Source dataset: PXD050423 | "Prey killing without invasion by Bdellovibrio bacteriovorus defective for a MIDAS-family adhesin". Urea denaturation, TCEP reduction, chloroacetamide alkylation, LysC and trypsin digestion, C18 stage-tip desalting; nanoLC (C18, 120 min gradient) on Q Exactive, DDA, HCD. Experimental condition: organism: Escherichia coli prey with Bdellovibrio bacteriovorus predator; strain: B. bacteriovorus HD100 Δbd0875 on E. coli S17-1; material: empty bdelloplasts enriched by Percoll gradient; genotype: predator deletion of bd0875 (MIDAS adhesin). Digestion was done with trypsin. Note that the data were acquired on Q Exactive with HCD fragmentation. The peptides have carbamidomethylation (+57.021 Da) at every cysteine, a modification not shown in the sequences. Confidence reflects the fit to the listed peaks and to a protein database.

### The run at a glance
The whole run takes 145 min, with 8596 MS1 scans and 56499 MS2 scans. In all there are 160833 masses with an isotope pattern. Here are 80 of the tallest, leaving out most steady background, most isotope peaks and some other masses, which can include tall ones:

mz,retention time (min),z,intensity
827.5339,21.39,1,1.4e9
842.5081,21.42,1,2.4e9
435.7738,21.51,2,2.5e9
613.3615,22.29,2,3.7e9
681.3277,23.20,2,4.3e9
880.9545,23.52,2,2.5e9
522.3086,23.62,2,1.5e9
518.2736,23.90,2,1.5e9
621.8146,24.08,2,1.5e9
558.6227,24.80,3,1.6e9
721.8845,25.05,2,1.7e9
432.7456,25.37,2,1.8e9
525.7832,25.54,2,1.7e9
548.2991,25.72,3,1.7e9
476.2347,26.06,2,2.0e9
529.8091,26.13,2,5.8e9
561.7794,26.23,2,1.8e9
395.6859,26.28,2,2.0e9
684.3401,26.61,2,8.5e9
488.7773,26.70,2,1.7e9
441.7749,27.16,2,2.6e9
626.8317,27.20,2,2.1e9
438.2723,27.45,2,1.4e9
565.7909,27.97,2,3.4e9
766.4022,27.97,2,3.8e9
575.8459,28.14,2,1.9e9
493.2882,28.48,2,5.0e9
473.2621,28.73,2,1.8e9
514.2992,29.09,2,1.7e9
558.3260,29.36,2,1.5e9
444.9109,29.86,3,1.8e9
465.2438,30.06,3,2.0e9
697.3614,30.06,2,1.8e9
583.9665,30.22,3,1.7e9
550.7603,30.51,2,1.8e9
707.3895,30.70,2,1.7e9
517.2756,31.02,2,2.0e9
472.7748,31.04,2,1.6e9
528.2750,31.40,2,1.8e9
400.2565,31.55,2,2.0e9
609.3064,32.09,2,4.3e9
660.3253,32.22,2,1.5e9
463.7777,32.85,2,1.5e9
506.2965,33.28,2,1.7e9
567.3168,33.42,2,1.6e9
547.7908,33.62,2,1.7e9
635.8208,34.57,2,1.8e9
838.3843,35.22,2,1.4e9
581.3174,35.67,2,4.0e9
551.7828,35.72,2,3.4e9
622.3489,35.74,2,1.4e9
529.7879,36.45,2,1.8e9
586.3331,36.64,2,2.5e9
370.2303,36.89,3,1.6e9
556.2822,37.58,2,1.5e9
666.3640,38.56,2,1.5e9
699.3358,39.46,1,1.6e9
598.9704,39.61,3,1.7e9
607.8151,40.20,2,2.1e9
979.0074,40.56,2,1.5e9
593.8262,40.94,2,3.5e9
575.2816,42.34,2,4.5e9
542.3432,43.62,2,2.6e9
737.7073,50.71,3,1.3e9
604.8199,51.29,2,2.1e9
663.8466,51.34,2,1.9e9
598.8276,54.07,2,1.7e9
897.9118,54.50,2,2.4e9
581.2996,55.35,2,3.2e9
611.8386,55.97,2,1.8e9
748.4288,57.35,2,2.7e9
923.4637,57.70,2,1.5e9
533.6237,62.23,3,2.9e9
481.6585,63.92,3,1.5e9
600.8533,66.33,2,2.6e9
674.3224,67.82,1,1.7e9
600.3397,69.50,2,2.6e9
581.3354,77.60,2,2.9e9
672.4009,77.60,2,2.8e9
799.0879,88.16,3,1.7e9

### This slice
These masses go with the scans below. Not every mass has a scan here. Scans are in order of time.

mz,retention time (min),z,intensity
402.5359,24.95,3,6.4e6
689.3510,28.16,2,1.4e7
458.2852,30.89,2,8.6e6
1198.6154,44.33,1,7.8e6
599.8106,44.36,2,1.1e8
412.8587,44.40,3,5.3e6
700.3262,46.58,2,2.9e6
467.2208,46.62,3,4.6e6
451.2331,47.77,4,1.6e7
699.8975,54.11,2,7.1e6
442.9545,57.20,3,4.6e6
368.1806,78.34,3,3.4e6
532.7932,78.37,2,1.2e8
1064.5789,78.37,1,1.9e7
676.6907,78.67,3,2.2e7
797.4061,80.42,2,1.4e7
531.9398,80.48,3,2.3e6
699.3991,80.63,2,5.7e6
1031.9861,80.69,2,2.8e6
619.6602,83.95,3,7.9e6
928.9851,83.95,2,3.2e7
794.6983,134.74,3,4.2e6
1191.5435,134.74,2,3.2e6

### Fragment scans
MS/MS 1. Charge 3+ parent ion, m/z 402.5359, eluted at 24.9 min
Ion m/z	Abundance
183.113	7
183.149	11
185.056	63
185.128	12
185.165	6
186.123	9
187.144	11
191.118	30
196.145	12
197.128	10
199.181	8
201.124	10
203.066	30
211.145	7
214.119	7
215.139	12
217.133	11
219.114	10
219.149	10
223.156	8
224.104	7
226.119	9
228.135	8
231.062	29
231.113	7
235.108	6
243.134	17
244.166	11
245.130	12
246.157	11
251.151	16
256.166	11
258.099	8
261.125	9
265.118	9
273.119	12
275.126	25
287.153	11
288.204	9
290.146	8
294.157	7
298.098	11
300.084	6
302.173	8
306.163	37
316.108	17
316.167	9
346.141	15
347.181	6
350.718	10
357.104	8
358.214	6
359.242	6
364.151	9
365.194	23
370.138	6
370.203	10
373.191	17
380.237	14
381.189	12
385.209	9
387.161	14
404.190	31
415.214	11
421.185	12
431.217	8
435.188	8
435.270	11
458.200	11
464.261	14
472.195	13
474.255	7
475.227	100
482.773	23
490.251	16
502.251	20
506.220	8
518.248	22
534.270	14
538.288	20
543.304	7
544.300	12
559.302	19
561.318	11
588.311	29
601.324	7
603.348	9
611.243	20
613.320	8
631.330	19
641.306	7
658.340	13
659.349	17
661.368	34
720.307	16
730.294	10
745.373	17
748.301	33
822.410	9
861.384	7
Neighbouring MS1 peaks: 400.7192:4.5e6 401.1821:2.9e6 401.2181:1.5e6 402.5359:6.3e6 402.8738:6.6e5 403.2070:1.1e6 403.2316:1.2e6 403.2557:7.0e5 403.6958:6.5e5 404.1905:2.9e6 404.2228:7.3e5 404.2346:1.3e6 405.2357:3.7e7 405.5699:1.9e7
Assignments: 748.30: b7, 203.07: a2, 231.06: b2, 611.24: b6, 720.31: a7, 730.29: b7-H2O, 357.10: b4-H2O, 861.38: b8, 300.08: b3-H2O
Assignment: DDSGVHHLNVL (prob. 35%)

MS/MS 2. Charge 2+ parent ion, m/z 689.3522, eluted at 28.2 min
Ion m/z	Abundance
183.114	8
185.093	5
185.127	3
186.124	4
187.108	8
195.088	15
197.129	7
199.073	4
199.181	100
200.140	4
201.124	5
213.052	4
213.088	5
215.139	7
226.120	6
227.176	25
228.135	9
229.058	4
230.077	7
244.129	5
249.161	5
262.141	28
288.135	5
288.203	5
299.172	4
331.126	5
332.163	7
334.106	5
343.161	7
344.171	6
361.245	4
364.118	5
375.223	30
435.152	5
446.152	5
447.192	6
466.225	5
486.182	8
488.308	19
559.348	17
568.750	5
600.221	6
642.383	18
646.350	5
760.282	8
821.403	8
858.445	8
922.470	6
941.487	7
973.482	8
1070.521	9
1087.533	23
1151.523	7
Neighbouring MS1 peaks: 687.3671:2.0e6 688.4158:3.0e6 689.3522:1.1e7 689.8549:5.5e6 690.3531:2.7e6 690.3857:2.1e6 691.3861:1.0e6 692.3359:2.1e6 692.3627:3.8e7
Assignments: 199.18: a2, 375.22: y3, 262.14: y2, 227.18: b2, 1087.53: y10-CH4SO, 488.31: y4, 642.38: y6-CH4SO, 559.35: y5, 228.14: internal LN, 821.40: y7, 973.48: y9-CH4SO, 230.08: internal ND, 343.16: internal LND, 1151.52: y10, 332.16: internal M[+15.9949]AI, 922.47: y8, 447.19: internal DM[+15.9949]AI, 244.13: y2-H2O, 446.15: internal NDTD, 364.12: internal TDM[+15.9949], 331.13: internal NDT, 435.15: internal TDM[+15.9949]A, 334.11: internal DM[+15.9949]A, 200.14: internal LN-CO, 185.13: internal AI
Assignment: LLNDTDM[+15.9949]AIIDK (prob. 99%)

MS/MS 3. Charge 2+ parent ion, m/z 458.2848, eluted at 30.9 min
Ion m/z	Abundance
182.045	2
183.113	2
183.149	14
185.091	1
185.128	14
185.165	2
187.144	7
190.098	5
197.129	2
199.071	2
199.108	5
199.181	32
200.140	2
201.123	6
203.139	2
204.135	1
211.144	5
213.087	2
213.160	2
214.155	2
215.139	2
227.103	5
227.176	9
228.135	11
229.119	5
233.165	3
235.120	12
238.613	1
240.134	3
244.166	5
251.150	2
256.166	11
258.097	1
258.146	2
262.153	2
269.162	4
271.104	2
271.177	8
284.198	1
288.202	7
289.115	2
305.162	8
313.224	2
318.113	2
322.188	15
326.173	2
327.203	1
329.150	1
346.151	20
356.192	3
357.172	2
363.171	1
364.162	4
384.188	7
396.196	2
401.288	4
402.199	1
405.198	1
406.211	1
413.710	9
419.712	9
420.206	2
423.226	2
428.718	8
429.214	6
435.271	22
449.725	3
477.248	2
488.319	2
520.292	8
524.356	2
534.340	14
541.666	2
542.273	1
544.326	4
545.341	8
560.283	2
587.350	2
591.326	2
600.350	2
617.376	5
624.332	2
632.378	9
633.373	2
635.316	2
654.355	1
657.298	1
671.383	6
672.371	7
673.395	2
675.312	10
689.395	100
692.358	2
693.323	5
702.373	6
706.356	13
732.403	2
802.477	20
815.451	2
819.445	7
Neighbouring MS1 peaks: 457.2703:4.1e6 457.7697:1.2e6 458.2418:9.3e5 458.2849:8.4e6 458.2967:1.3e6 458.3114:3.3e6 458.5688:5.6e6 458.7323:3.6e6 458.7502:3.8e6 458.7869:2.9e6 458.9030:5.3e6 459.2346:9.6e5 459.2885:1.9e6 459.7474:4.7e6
Assignments: 689.40: y7, 199.18: a2, 802.48: y8, 227.18: b2, 632.38: y6, 271.18: y2-NH3, 545.34: y5, 672.37: y7-NH3, 288.20: y2, 671.38: y7-H2O, 401.29: y3, 240.13: internal LGS-H2O, 488.32: y4, 258.15: internal LGS, 289.12: internal GSGS, 284.20: b3
Assignment: LLGSGSILR (prob. 99%)

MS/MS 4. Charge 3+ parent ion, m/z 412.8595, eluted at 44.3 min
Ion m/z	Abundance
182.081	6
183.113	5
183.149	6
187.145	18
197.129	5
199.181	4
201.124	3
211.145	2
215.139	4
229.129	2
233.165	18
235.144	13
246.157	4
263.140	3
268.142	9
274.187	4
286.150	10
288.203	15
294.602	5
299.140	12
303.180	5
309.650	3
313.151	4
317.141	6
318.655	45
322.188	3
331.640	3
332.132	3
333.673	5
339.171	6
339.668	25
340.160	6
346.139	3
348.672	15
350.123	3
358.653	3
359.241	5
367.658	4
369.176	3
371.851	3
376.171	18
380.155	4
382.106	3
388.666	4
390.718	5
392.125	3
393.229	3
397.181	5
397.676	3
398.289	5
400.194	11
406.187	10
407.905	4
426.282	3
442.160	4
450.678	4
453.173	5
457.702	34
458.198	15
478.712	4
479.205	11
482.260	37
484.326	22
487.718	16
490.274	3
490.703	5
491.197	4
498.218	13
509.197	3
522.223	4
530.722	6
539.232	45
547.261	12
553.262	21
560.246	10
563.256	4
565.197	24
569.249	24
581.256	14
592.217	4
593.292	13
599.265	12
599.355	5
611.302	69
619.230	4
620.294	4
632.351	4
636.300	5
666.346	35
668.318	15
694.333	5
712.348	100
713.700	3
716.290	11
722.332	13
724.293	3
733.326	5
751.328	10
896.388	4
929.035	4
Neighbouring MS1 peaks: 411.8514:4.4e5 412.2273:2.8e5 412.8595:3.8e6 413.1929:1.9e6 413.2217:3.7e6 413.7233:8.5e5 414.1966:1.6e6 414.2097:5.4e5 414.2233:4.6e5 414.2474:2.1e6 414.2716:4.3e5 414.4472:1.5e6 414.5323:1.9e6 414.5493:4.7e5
Assignments: 339.67: y5-H2O²⁺, 569.25: y8²⁺, 487.72: y7²⁺, 348.67: y5²⁺, 235.14: a2, 479.21: y7-NH3²⁺, 286.15: y2-NH3, 406.19: y6²⁺, 560.25: y8-H2O²⁺, 340.16: y5-NH3²⁺, 303.18: y2, 636.30: b5-H2O, 397.18: y6-H2O²⁺, 478.71: y7-H2O²⁺, 397.68: y6-NH3²⁺, 263.14: b2
Assignment: VYYDLLEQR, carrying a potassium ion in place of a proton (+37.956 Da) at an undetermined site (prob. 90%)

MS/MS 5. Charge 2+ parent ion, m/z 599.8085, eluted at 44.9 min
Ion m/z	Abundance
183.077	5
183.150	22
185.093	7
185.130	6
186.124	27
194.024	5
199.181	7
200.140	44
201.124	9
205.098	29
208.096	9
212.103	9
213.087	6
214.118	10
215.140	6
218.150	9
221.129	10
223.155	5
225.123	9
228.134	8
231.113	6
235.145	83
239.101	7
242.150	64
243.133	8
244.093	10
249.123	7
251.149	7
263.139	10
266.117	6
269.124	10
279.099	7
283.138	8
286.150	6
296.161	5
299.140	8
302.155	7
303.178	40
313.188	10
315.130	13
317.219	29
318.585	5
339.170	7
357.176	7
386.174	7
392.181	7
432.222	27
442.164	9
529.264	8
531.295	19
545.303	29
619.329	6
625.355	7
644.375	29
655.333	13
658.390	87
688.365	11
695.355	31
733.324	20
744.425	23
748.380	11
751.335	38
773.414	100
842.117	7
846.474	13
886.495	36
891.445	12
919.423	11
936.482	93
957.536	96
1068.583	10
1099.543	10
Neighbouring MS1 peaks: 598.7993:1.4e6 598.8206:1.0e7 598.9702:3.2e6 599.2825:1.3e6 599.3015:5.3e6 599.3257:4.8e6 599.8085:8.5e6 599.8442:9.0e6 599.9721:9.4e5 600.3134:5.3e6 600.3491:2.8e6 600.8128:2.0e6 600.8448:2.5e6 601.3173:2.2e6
Assignments: 773.41: y6, 936.48: y7, 658.39: y5, 235.15: a2, 303.18: y2, 545.30: y4, 432.22: y3, 1099.54: y8, 263.14: b2, 442.16: internal YYD, 392.18: internal YDL, 286.15: y2-NH3
Assignment: VYYDLLEQR (prob. 99%)

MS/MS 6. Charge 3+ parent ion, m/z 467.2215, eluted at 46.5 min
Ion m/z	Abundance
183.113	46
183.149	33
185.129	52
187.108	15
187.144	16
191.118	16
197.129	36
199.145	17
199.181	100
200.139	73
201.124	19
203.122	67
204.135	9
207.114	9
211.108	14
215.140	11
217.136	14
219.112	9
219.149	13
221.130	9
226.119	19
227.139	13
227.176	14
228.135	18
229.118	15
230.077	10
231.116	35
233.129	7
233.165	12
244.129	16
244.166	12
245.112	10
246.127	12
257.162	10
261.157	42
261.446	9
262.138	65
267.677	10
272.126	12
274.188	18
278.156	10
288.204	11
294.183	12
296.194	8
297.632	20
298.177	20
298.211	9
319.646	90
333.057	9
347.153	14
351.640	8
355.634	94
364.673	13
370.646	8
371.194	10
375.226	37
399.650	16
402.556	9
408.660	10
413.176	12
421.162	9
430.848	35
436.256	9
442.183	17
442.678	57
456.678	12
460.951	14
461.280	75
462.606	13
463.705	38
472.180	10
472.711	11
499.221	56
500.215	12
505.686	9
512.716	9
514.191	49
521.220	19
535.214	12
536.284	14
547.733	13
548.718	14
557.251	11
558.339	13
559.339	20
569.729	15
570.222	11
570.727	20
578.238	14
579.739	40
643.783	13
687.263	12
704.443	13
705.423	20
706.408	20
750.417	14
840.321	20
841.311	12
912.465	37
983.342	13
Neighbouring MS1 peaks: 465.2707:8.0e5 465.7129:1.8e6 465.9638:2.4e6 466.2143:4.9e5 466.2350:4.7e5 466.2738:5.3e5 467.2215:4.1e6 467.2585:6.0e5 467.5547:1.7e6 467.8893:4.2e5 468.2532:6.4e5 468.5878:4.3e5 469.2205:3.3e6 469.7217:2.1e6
Relative to scan 2, this peptide measures about 21.95 Da heavier. Shared peaks include scan 2's b2, y2, y3 and y5.
Assignments: 199.18: a2, 262.14: y2, 463.71: y8-H2O²⁺, 375.23: y3, 559.34: y5, 521.22: y9-H2O²⁺, 244.13: y2-H2O, 227.18: b2, 578.24: y10-H2O²⁺, 643.78: y11²⁺, 413.18: y7-H2O²⁺, 841.31: b7, 472.71: y8²⁺, 245.11: y2-NH3
Assignment: LLNDTDMAIIDK with a calcium ion in place of two protons (+37.947 Da) (unlocalised) (prob. 90%)

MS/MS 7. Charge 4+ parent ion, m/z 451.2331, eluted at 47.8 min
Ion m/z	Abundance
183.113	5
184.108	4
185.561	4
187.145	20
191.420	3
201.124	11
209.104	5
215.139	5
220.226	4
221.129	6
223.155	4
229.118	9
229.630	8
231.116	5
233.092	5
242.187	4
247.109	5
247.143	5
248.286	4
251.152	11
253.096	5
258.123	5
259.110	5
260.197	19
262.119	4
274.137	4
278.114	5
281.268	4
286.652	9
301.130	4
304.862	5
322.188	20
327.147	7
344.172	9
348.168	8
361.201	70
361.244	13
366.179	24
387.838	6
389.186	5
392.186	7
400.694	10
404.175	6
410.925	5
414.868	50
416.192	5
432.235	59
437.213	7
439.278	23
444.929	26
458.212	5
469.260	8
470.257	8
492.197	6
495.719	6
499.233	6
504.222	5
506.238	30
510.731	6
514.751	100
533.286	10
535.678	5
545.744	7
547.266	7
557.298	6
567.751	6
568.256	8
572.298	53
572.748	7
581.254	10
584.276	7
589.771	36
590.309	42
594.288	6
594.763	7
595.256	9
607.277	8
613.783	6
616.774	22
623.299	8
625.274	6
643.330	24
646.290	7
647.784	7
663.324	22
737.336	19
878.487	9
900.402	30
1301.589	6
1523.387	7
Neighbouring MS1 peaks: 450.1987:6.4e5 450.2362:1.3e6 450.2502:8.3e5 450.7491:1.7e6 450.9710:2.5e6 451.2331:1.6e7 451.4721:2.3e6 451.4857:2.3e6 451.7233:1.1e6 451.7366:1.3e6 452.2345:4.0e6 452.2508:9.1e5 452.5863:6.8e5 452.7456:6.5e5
Assignments: 514.75: b8²⁺, 361.20: y2, 432.24: y3, 572.30: y5-H2O, 590.31: y5, 506.24: b8-NH3²⁺, 643.33: y6-H2O, 366.18: internal HLD, 663.32: b5, 322.19: internal AHL, 533.29: y4, 400.69: b6²⁺, 344.17: y2-NH3, 286.65: y5-H2O²⁺, 392.19: b6-NH3²⁺, 437.21: internal AHLD, 646.29: b5-NH3, 416.19: internal GTAW, 389.19: b3-NH3
Assignment: KYNWAHLDIAGTAWR (prob. 99%)

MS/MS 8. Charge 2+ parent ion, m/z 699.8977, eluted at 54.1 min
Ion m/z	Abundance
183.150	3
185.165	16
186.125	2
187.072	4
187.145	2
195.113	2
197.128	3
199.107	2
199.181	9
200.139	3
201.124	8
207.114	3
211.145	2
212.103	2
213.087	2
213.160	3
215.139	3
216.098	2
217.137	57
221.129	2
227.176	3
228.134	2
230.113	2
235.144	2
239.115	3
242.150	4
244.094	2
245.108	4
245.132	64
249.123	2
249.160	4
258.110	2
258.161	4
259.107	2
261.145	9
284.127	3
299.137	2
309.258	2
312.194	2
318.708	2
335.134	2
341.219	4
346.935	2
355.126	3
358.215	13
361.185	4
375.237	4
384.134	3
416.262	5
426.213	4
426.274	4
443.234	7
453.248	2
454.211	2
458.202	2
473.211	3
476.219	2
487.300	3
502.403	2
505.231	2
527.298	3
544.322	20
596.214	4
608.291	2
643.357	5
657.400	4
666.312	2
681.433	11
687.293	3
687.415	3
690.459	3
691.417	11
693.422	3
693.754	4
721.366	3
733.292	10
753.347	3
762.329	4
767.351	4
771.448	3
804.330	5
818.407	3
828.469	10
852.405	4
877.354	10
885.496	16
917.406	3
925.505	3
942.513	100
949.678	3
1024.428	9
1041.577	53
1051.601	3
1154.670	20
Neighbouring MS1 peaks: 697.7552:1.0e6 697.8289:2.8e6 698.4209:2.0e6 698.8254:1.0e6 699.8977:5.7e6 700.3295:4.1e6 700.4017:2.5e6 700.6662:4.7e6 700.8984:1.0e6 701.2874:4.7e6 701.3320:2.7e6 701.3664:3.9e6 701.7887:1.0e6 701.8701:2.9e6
Assignments: 942.51: y11, 245.13: b2, 217.14: a2, 1041.58: y12, 1154.67: y13, 544.32: y6, 185.17: internal LV-CO, 885.50: y10, 358.22: b3, 828.47: y9, 643.36: y14²⁺, 416.26: y4, 657.40: y7, 242.15: internal IGA, 771.45: y8, 487.30: y5, 200.14: internal NI-CO, 213.16: internal LV, 527.30: y6-NH3, 228.13: internal NI
Assignment: IMLVGGGNIGAGLAR (prob. 99%)

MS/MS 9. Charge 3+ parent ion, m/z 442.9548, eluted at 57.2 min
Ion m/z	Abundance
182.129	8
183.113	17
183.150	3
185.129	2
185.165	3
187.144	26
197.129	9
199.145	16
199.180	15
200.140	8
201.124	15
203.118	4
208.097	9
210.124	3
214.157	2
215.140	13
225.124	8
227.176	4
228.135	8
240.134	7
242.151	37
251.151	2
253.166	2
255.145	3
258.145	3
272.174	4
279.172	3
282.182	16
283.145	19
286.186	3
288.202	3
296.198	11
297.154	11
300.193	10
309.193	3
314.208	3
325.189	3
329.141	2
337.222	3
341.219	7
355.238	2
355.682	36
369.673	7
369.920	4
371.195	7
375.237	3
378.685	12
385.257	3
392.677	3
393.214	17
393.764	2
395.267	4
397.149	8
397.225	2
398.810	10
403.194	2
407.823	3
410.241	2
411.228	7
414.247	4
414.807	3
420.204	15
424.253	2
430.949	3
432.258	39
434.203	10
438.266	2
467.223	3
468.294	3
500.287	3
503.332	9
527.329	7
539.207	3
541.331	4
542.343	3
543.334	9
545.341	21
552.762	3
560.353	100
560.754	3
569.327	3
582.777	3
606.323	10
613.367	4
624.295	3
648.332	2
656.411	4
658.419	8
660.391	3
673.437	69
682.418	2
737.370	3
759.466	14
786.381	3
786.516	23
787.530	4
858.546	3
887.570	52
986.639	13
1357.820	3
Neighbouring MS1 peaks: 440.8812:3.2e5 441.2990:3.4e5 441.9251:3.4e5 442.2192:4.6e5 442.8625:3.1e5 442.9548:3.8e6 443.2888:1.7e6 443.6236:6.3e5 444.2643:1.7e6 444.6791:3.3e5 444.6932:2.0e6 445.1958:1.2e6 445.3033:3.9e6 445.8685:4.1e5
Assignments: 560.35: y5, 673.44: y6, 887.57: y8, 242.15: b2, 786.52: y7, 282.18: internal VVT-H2O, 986.64: y9, 296.20: internal VTL-H2O, 300.19: internal VVT, 503.33: y4, 200.14: y3-NH3²⁺, 225.12: b2-NH3, 341.22: b3, 240.13: internal LGS-H2O, 541.33: b5, 414.25: internal GSLR, 656.41: y6-NH3, 258.15: internal LGS, 337.22: y6²⁺, 542.34: y5-H2O, 286.19: y2-NH3, 314.21: internal VTL, 393.76: y7²⁺, 214.16: a2
Assignment: LQVVTLLGSLRK (prob. 99%)

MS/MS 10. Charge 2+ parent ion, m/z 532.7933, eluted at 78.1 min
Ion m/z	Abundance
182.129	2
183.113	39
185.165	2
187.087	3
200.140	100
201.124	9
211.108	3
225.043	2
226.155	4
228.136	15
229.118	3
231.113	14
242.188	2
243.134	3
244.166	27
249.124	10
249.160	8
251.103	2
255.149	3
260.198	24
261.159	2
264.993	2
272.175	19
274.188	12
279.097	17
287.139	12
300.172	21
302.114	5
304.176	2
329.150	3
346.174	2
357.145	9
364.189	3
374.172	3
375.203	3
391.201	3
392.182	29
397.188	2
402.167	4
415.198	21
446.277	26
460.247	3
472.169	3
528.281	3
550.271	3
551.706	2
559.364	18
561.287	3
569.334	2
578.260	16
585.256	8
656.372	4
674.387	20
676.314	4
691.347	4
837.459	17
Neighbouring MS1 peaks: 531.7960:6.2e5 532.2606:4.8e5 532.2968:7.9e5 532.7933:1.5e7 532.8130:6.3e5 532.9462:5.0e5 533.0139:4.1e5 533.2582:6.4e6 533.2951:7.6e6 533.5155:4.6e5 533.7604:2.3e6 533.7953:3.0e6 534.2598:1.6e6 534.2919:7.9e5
Assignments: 200.14: a2, 392.18: internal LYD, 446.28: y3, 260.20: y2, 415.20: internal DIW, 674.39: y5, 559.36: y4, 837.46: y6, 578.26: internal YDIW, 228.14: b2, 656.37: y5-H2O, 391.20: b3, 211.11: b2-NH3, 528.28: internal DIWL, 374.17: b3-NH3, 242.19: y2-H2O
Assignment: NLYDIWLK (prob. 99%)

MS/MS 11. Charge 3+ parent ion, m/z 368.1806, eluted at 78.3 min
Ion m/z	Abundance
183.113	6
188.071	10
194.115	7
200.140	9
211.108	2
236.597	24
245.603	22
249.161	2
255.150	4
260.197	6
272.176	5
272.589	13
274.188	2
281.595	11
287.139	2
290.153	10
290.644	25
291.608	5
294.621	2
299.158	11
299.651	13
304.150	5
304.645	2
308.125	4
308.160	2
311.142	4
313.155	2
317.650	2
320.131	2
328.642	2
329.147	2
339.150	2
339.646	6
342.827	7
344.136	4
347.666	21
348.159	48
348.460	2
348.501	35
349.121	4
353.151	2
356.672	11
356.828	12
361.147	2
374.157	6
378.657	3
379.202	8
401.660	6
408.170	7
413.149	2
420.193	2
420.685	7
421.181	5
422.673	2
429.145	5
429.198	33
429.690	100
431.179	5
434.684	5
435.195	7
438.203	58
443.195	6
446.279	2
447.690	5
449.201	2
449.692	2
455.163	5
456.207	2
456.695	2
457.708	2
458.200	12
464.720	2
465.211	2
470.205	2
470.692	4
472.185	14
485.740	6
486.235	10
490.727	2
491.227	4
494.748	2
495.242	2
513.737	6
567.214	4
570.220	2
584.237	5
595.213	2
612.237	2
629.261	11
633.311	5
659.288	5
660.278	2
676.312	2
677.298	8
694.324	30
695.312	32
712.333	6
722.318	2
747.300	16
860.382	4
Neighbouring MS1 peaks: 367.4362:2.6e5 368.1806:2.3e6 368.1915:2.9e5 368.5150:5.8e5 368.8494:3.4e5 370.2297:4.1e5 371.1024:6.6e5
Compared with scan 10, the neutral mass is about 37.95 Da heavier. Shared peaks include scan 10's y2 and y3. Shifted by that mass: scan 10's y5 to 712.33.
Assignments: 429.69: y6-NH3²⁺, 438.20: y6²⁺, 348.16: y5-NH3²⁺, 429.20: y6-H2O²⁺, 695.31: y5-NH3, 694.32: y5-H2O, 347.67: y5-H2O²⁺, 356.67: y5²⁺, 486.24: y7-NH3²⁺, 200.14: a2, 712.33: y5, 260.20: y2, 485.74: y7-H2O²⁺, 211.11: b2-NH3, 446.28: y3, 494.75: y7²⁺
Assignment: NLYDIWLK and a calcium ion in place of two protons (+37.947 Da), position not fixed by the fragments (prob. 90%)

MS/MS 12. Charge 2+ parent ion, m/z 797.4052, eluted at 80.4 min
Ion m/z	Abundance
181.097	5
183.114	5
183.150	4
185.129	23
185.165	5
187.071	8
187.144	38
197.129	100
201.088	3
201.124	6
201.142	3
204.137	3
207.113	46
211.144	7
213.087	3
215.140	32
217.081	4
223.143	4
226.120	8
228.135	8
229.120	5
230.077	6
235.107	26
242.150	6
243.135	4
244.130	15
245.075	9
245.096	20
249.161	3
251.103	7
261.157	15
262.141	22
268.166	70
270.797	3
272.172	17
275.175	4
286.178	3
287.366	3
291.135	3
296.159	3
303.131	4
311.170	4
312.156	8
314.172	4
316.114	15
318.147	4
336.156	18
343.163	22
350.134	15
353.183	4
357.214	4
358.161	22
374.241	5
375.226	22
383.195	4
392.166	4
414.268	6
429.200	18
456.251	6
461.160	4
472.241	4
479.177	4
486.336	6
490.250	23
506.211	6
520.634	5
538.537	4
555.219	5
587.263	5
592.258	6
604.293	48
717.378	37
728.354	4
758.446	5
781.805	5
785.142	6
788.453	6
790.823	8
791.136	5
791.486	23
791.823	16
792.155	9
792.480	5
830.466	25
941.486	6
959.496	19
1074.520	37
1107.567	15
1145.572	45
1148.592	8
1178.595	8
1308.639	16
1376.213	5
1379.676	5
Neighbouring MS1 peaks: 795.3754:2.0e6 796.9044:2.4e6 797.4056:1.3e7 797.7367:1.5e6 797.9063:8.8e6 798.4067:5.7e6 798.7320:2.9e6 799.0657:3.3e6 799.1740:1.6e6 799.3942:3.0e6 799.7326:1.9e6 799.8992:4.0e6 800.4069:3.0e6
Assignments: 197.13: b2-H2O, 268.17: b3-H2O, 604.29: y5, 207.11: internal AY-CO, 1145.57: y10, 187.14: a2, 1074.52: y9, 717.38: y6, 215.14: b2, 235.11: internal AY, 830.47: y7, 490.25: y4, 358.16: internal DEL, 262.14: y2, 343.16: internal LND, 375.23: y3, 959.50: y8, 336.16: internal TAY, 429.20: internal ADEL, 1308.64: y11, 316.11: internal ADE, 244.13: y2-H2O, 350.13: internal YAD, 228.14: internal LN, 187.07: internal AD, 941.49: y8-H2O, 230.08: internal ND, 201.12: internal DL-CO, 587.26: y5-NH3, 1379.68: y12, 229.12: internal DL, 472.24: y4-H2O, 357.21: y3-H2O, 318.15: internal TAY-H2O, 243.14: internal EL, 479.18: internal YADE, 286.18: b3
Assignment: ITAYADELLNDLDK (prob. 99%)

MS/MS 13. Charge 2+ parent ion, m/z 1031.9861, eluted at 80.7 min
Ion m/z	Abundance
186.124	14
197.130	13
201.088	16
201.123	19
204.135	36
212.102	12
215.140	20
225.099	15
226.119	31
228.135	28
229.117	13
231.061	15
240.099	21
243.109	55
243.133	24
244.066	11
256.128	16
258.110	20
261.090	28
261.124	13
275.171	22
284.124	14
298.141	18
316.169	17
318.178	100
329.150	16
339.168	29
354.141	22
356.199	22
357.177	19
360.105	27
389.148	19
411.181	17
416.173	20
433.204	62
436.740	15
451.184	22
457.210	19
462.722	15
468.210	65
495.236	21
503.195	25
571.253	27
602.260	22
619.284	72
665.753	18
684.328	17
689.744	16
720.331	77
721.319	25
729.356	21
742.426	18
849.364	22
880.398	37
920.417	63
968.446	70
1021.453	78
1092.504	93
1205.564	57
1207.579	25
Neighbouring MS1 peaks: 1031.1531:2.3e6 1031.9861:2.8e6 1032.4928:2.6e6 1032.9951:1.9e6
Assignments: 318.18: y3, 1092.50: y10, 1021.45: y9, 720.33: y6, 619.28: y5, 920.42: y8, 433.20: y4, 1205.56: y11, 243.11: internal QN, 204.14: y2, 339.17: internal NLE-H2O, 228.14: internal NL, 261.09: b2, 503.20: b4, 243.13: internal LE, 602.26: y5-NH3, 849.36: y7, 240.10: internal EQ-H2O, 215.14: internal LE-CO, 416.17: y4-NH3, 258.11: internal EQ, 357.18: internal NLE, 389.15: b3, 201.09: internal AE, 186.12: y2-H2O
Assignment: MEQNLELLATAETWDNGK (prob. 90%)

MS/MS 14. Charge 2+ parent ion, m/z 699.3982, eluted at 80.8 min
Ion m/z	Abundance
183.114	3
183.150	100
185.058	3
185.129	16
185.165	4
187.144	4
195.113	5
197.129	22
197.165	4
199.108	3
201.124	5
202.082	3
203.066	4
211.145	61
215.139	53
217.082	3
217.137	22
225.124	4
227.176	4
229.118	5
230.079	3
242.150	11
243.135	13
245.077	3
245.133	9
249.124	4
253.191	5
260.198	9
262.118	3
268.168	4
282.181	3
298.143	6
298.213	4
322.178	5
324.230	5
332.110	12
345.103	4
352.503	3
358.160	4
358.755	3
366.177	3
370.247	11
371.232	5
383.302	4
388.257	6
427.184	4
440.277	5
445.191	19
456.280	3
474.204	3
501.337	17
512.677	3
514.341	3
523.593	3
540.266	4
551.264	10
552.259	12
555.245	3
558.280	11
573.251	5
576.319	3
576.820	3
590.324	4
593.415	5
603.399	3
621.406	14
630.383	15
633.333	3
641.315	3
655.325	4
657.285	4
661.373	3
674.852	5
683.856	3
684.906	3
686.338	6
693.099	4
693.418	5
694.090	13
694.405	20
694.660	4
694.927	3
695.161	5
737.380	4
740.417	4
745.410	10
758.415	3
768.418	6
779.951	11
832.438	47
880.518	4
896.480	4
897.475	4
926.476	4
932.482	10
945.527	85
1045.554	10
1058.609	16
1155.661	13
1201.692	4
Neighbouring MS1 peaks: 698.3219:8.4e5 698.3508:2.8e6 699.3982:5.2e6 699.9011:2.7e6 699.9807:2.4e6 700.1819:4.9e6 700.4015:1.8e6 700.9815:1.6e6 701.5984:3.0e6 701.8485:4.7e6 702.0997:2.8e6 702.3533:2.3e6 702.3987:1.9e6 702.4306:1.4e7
Assignments: 945.53: y8, 215.14: a2, 832.44: y7, 445.19: internal LSDE, 501.34: y4, 1058.61: y9, 630.38: y5, 243.14: b2, 1155.66: y10, 332.11: internal SDE, 370.25: y3-H2O, 745.41: y6, 260.20: y2, 388.26: y3, 768.42: b7, 324.23: internal IPI, 371.23: y3-NH3, 322.18: b3-H2O, 358.16: internal DEL, 225.12: b2-H2O, 740.42: a7
Assignment: EIPILSDELQLK (prob. 99%)

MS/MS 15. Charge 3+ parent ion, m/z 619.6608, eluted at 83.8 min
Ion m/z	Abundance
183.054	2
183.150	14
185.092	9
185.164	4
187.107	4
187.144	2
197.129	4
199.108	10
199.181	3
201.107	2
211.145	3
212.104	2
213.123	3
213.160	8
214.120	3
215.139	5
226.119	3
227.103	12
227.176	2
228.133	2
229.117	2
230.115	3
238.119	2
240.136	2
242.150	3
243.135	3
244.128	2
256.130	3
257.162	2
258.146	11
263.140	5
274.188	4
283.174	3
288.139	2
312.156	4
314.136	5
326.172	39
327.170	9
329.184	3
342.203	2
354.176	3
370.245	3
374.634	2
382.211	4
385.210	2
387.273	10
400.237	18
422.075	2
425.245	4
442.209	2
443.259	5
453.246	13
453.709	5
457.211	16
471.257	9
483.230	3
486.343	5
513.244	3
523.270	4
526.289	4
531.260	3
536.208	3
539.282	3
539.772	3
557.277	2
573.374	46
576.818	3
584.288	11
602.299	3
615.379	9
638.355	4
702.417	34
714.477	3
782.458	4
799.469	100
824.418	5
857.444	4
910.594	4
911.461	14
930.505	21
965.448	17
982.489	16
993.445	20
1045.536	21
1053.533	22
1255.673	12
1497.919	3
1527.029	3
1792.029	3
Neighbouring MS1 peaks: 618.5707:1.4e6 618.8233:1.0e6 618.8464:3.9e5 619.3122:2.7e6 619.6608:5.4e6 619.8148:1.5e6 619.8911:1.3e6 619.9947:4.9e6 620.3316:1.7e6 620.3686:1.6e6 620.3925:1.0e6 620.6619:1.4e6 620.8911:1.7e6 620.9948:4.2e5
Assignments: 799.47: y7, 573.37: y5, 326.17: internal PLD, 702.42: y6, 1045.54: y9, 930.51: y8, 400.24: y7²⁺, 457.21: internal MPLD, 183.15: internal PL-CO, 453.25: b6-H2O, 227.10: internal PE, 1255.67: y11, 258.15: internal TGV, 584.29: b7-H2O, 199.11: internal PE-CO, 387.27: y3, 471.26: b6, 213.16: internal VL, 486.34: y4, 443.26: a6, 314.14: internal PES, 526.29: internal PESVL, 187.11: internal SV, 185.16: internal VL-CO, 523.27: y9²⁺, 274.19: y2, 602.30: b7, 354.18: b5-H2O, 370.25: y3-NH3, 329.18: internal ATGV, 230.12: internal ATG, 211.15: internal PL, 226.12: internal AAT-H2O, 214.12: b3, 257.16: y2-NH3, 212.10: internal ATG-H2O, 240.14: internal TGV-H2O, 288.14: internal GVM, 244.13: internal AAT, 229.12: internal LD
Assignment: AAATGVMPLDMPESVLVR (prob. 99%)

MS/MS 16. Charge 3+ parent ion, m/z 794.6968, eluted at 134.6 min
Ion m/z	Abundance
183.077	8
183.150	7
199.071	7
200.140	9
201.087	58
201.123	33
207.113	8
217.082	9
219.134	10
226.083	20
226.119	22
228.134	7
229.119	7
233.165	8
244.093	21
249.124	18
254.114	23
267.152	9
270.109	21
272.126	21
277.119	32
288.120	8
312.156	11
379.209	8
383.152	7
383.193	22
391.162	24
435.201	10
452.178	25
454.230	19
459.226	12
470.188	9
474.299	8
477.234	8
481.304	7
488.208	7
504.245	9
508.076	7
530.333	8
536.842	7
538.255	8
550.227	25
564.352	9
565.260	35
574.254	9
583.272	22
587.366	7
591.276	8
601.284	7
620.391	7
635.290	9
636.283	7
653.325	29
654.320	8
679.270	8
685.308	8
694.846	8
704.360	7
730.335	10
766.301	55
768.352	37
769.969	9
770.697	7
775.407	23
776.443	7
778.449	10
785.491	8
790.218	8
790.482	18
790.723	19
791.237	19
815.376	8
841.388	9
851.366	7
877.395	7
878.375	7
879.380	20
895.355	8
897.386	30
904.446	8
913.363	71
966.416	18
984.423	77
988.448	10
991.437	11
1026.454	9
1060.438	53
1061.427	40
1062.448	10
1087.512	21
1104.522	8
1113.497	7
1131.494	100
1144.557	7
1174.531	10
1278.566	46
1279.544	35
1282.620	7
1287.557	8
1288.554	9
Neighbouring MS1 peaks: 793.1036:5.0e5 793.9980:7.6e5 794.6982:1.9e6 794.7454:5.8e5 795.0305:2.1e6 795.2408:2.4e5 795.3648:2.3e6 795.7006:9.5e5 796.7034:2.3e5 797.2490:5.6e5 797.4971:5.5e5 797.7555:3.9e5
Assignments: 1131.49: y9, 984.42: y8, 201.09: b2, 1278.57: y10, 768.35: y6, 201.12: y2-H2O, 897.39: y7, 653.33: y5, 550.23: internal DRYD, 391.16: internal FEN, 254.11: b3-H2O, 583.27: b6-H2O, 272.13: b3, 270.11: internal AES-H2O, 879.38: y7-H2O, 966.42: y8-H2O, 991.44: b9, 435.20: internal DRY, 219.13: y2, 730.34: b7-H2O, 504.25: internal LFEN, 470.19: b5-H2O, 183.08: b2-H2O, 1104.52: b10, 477.23: internal ESLF, 288.12: internal AES, 488.21: internal SEDR, 877.40: b8, 601.28: b6, 383.15: b4-H2O
Assignment: EAAESLFENLFFSEDRYDLS (prob. 99%)

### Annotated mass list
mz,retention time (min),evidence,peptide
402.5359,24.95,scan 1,DDSGVHHLNVL (only a guess)
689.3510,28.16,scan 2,LLNDTDM[+15.9949]AIIDK
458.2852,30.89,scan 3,LLGSGSILR
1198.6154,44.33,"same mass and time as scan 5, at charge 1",VYYDLLEQR
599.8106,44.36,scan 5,VYYDLLEQR
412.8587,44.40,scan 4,VYYDLLEQR with a potassium ion in place of a proton (+37.956 Da) (unlocalised)
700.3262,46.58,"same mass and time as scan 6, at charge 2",LLNDTDMAIIDK with a calcium ion in place of two protons (+37.947 Da); the site is not settled
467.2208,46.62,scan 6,LLNDTDMAIIDK with a calcium ion in place of two protons (+37.947 Da) (unlocalised)
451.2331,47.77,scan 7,KYNWAHLDIAGTAWR
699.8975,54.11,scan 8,IMLVGGGNIGAGLAR
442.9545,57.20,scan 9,LQVVTLLGSLRK
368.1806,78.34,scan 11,NLYDIWLK with a calcium ion in place of two protons (+37.947 Da) (unlocalised)
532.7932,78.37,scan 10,NLYDIWLK
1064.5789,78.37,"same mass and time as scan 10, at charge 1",NLYDIWLK
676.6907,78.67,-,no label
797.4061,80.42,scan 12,ITAYADELLNDLDK
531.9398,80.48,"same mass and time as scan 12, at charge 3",ITAYADELLNDLDK
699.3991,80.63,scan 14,EIPILSDELQLK
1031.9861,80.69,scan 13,MEQNLELLATAETWDNGK
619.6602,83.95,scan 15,AAATGVMPLDMPESVLVR
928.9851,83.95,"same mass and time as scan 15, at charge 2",AAATGVMPLDMPESVLVR
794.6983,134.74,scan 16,EAAESLFENLFFSEDRYDLS
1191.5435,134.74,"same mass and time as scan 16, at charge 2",EAAESLFENLFFSEDRYDLS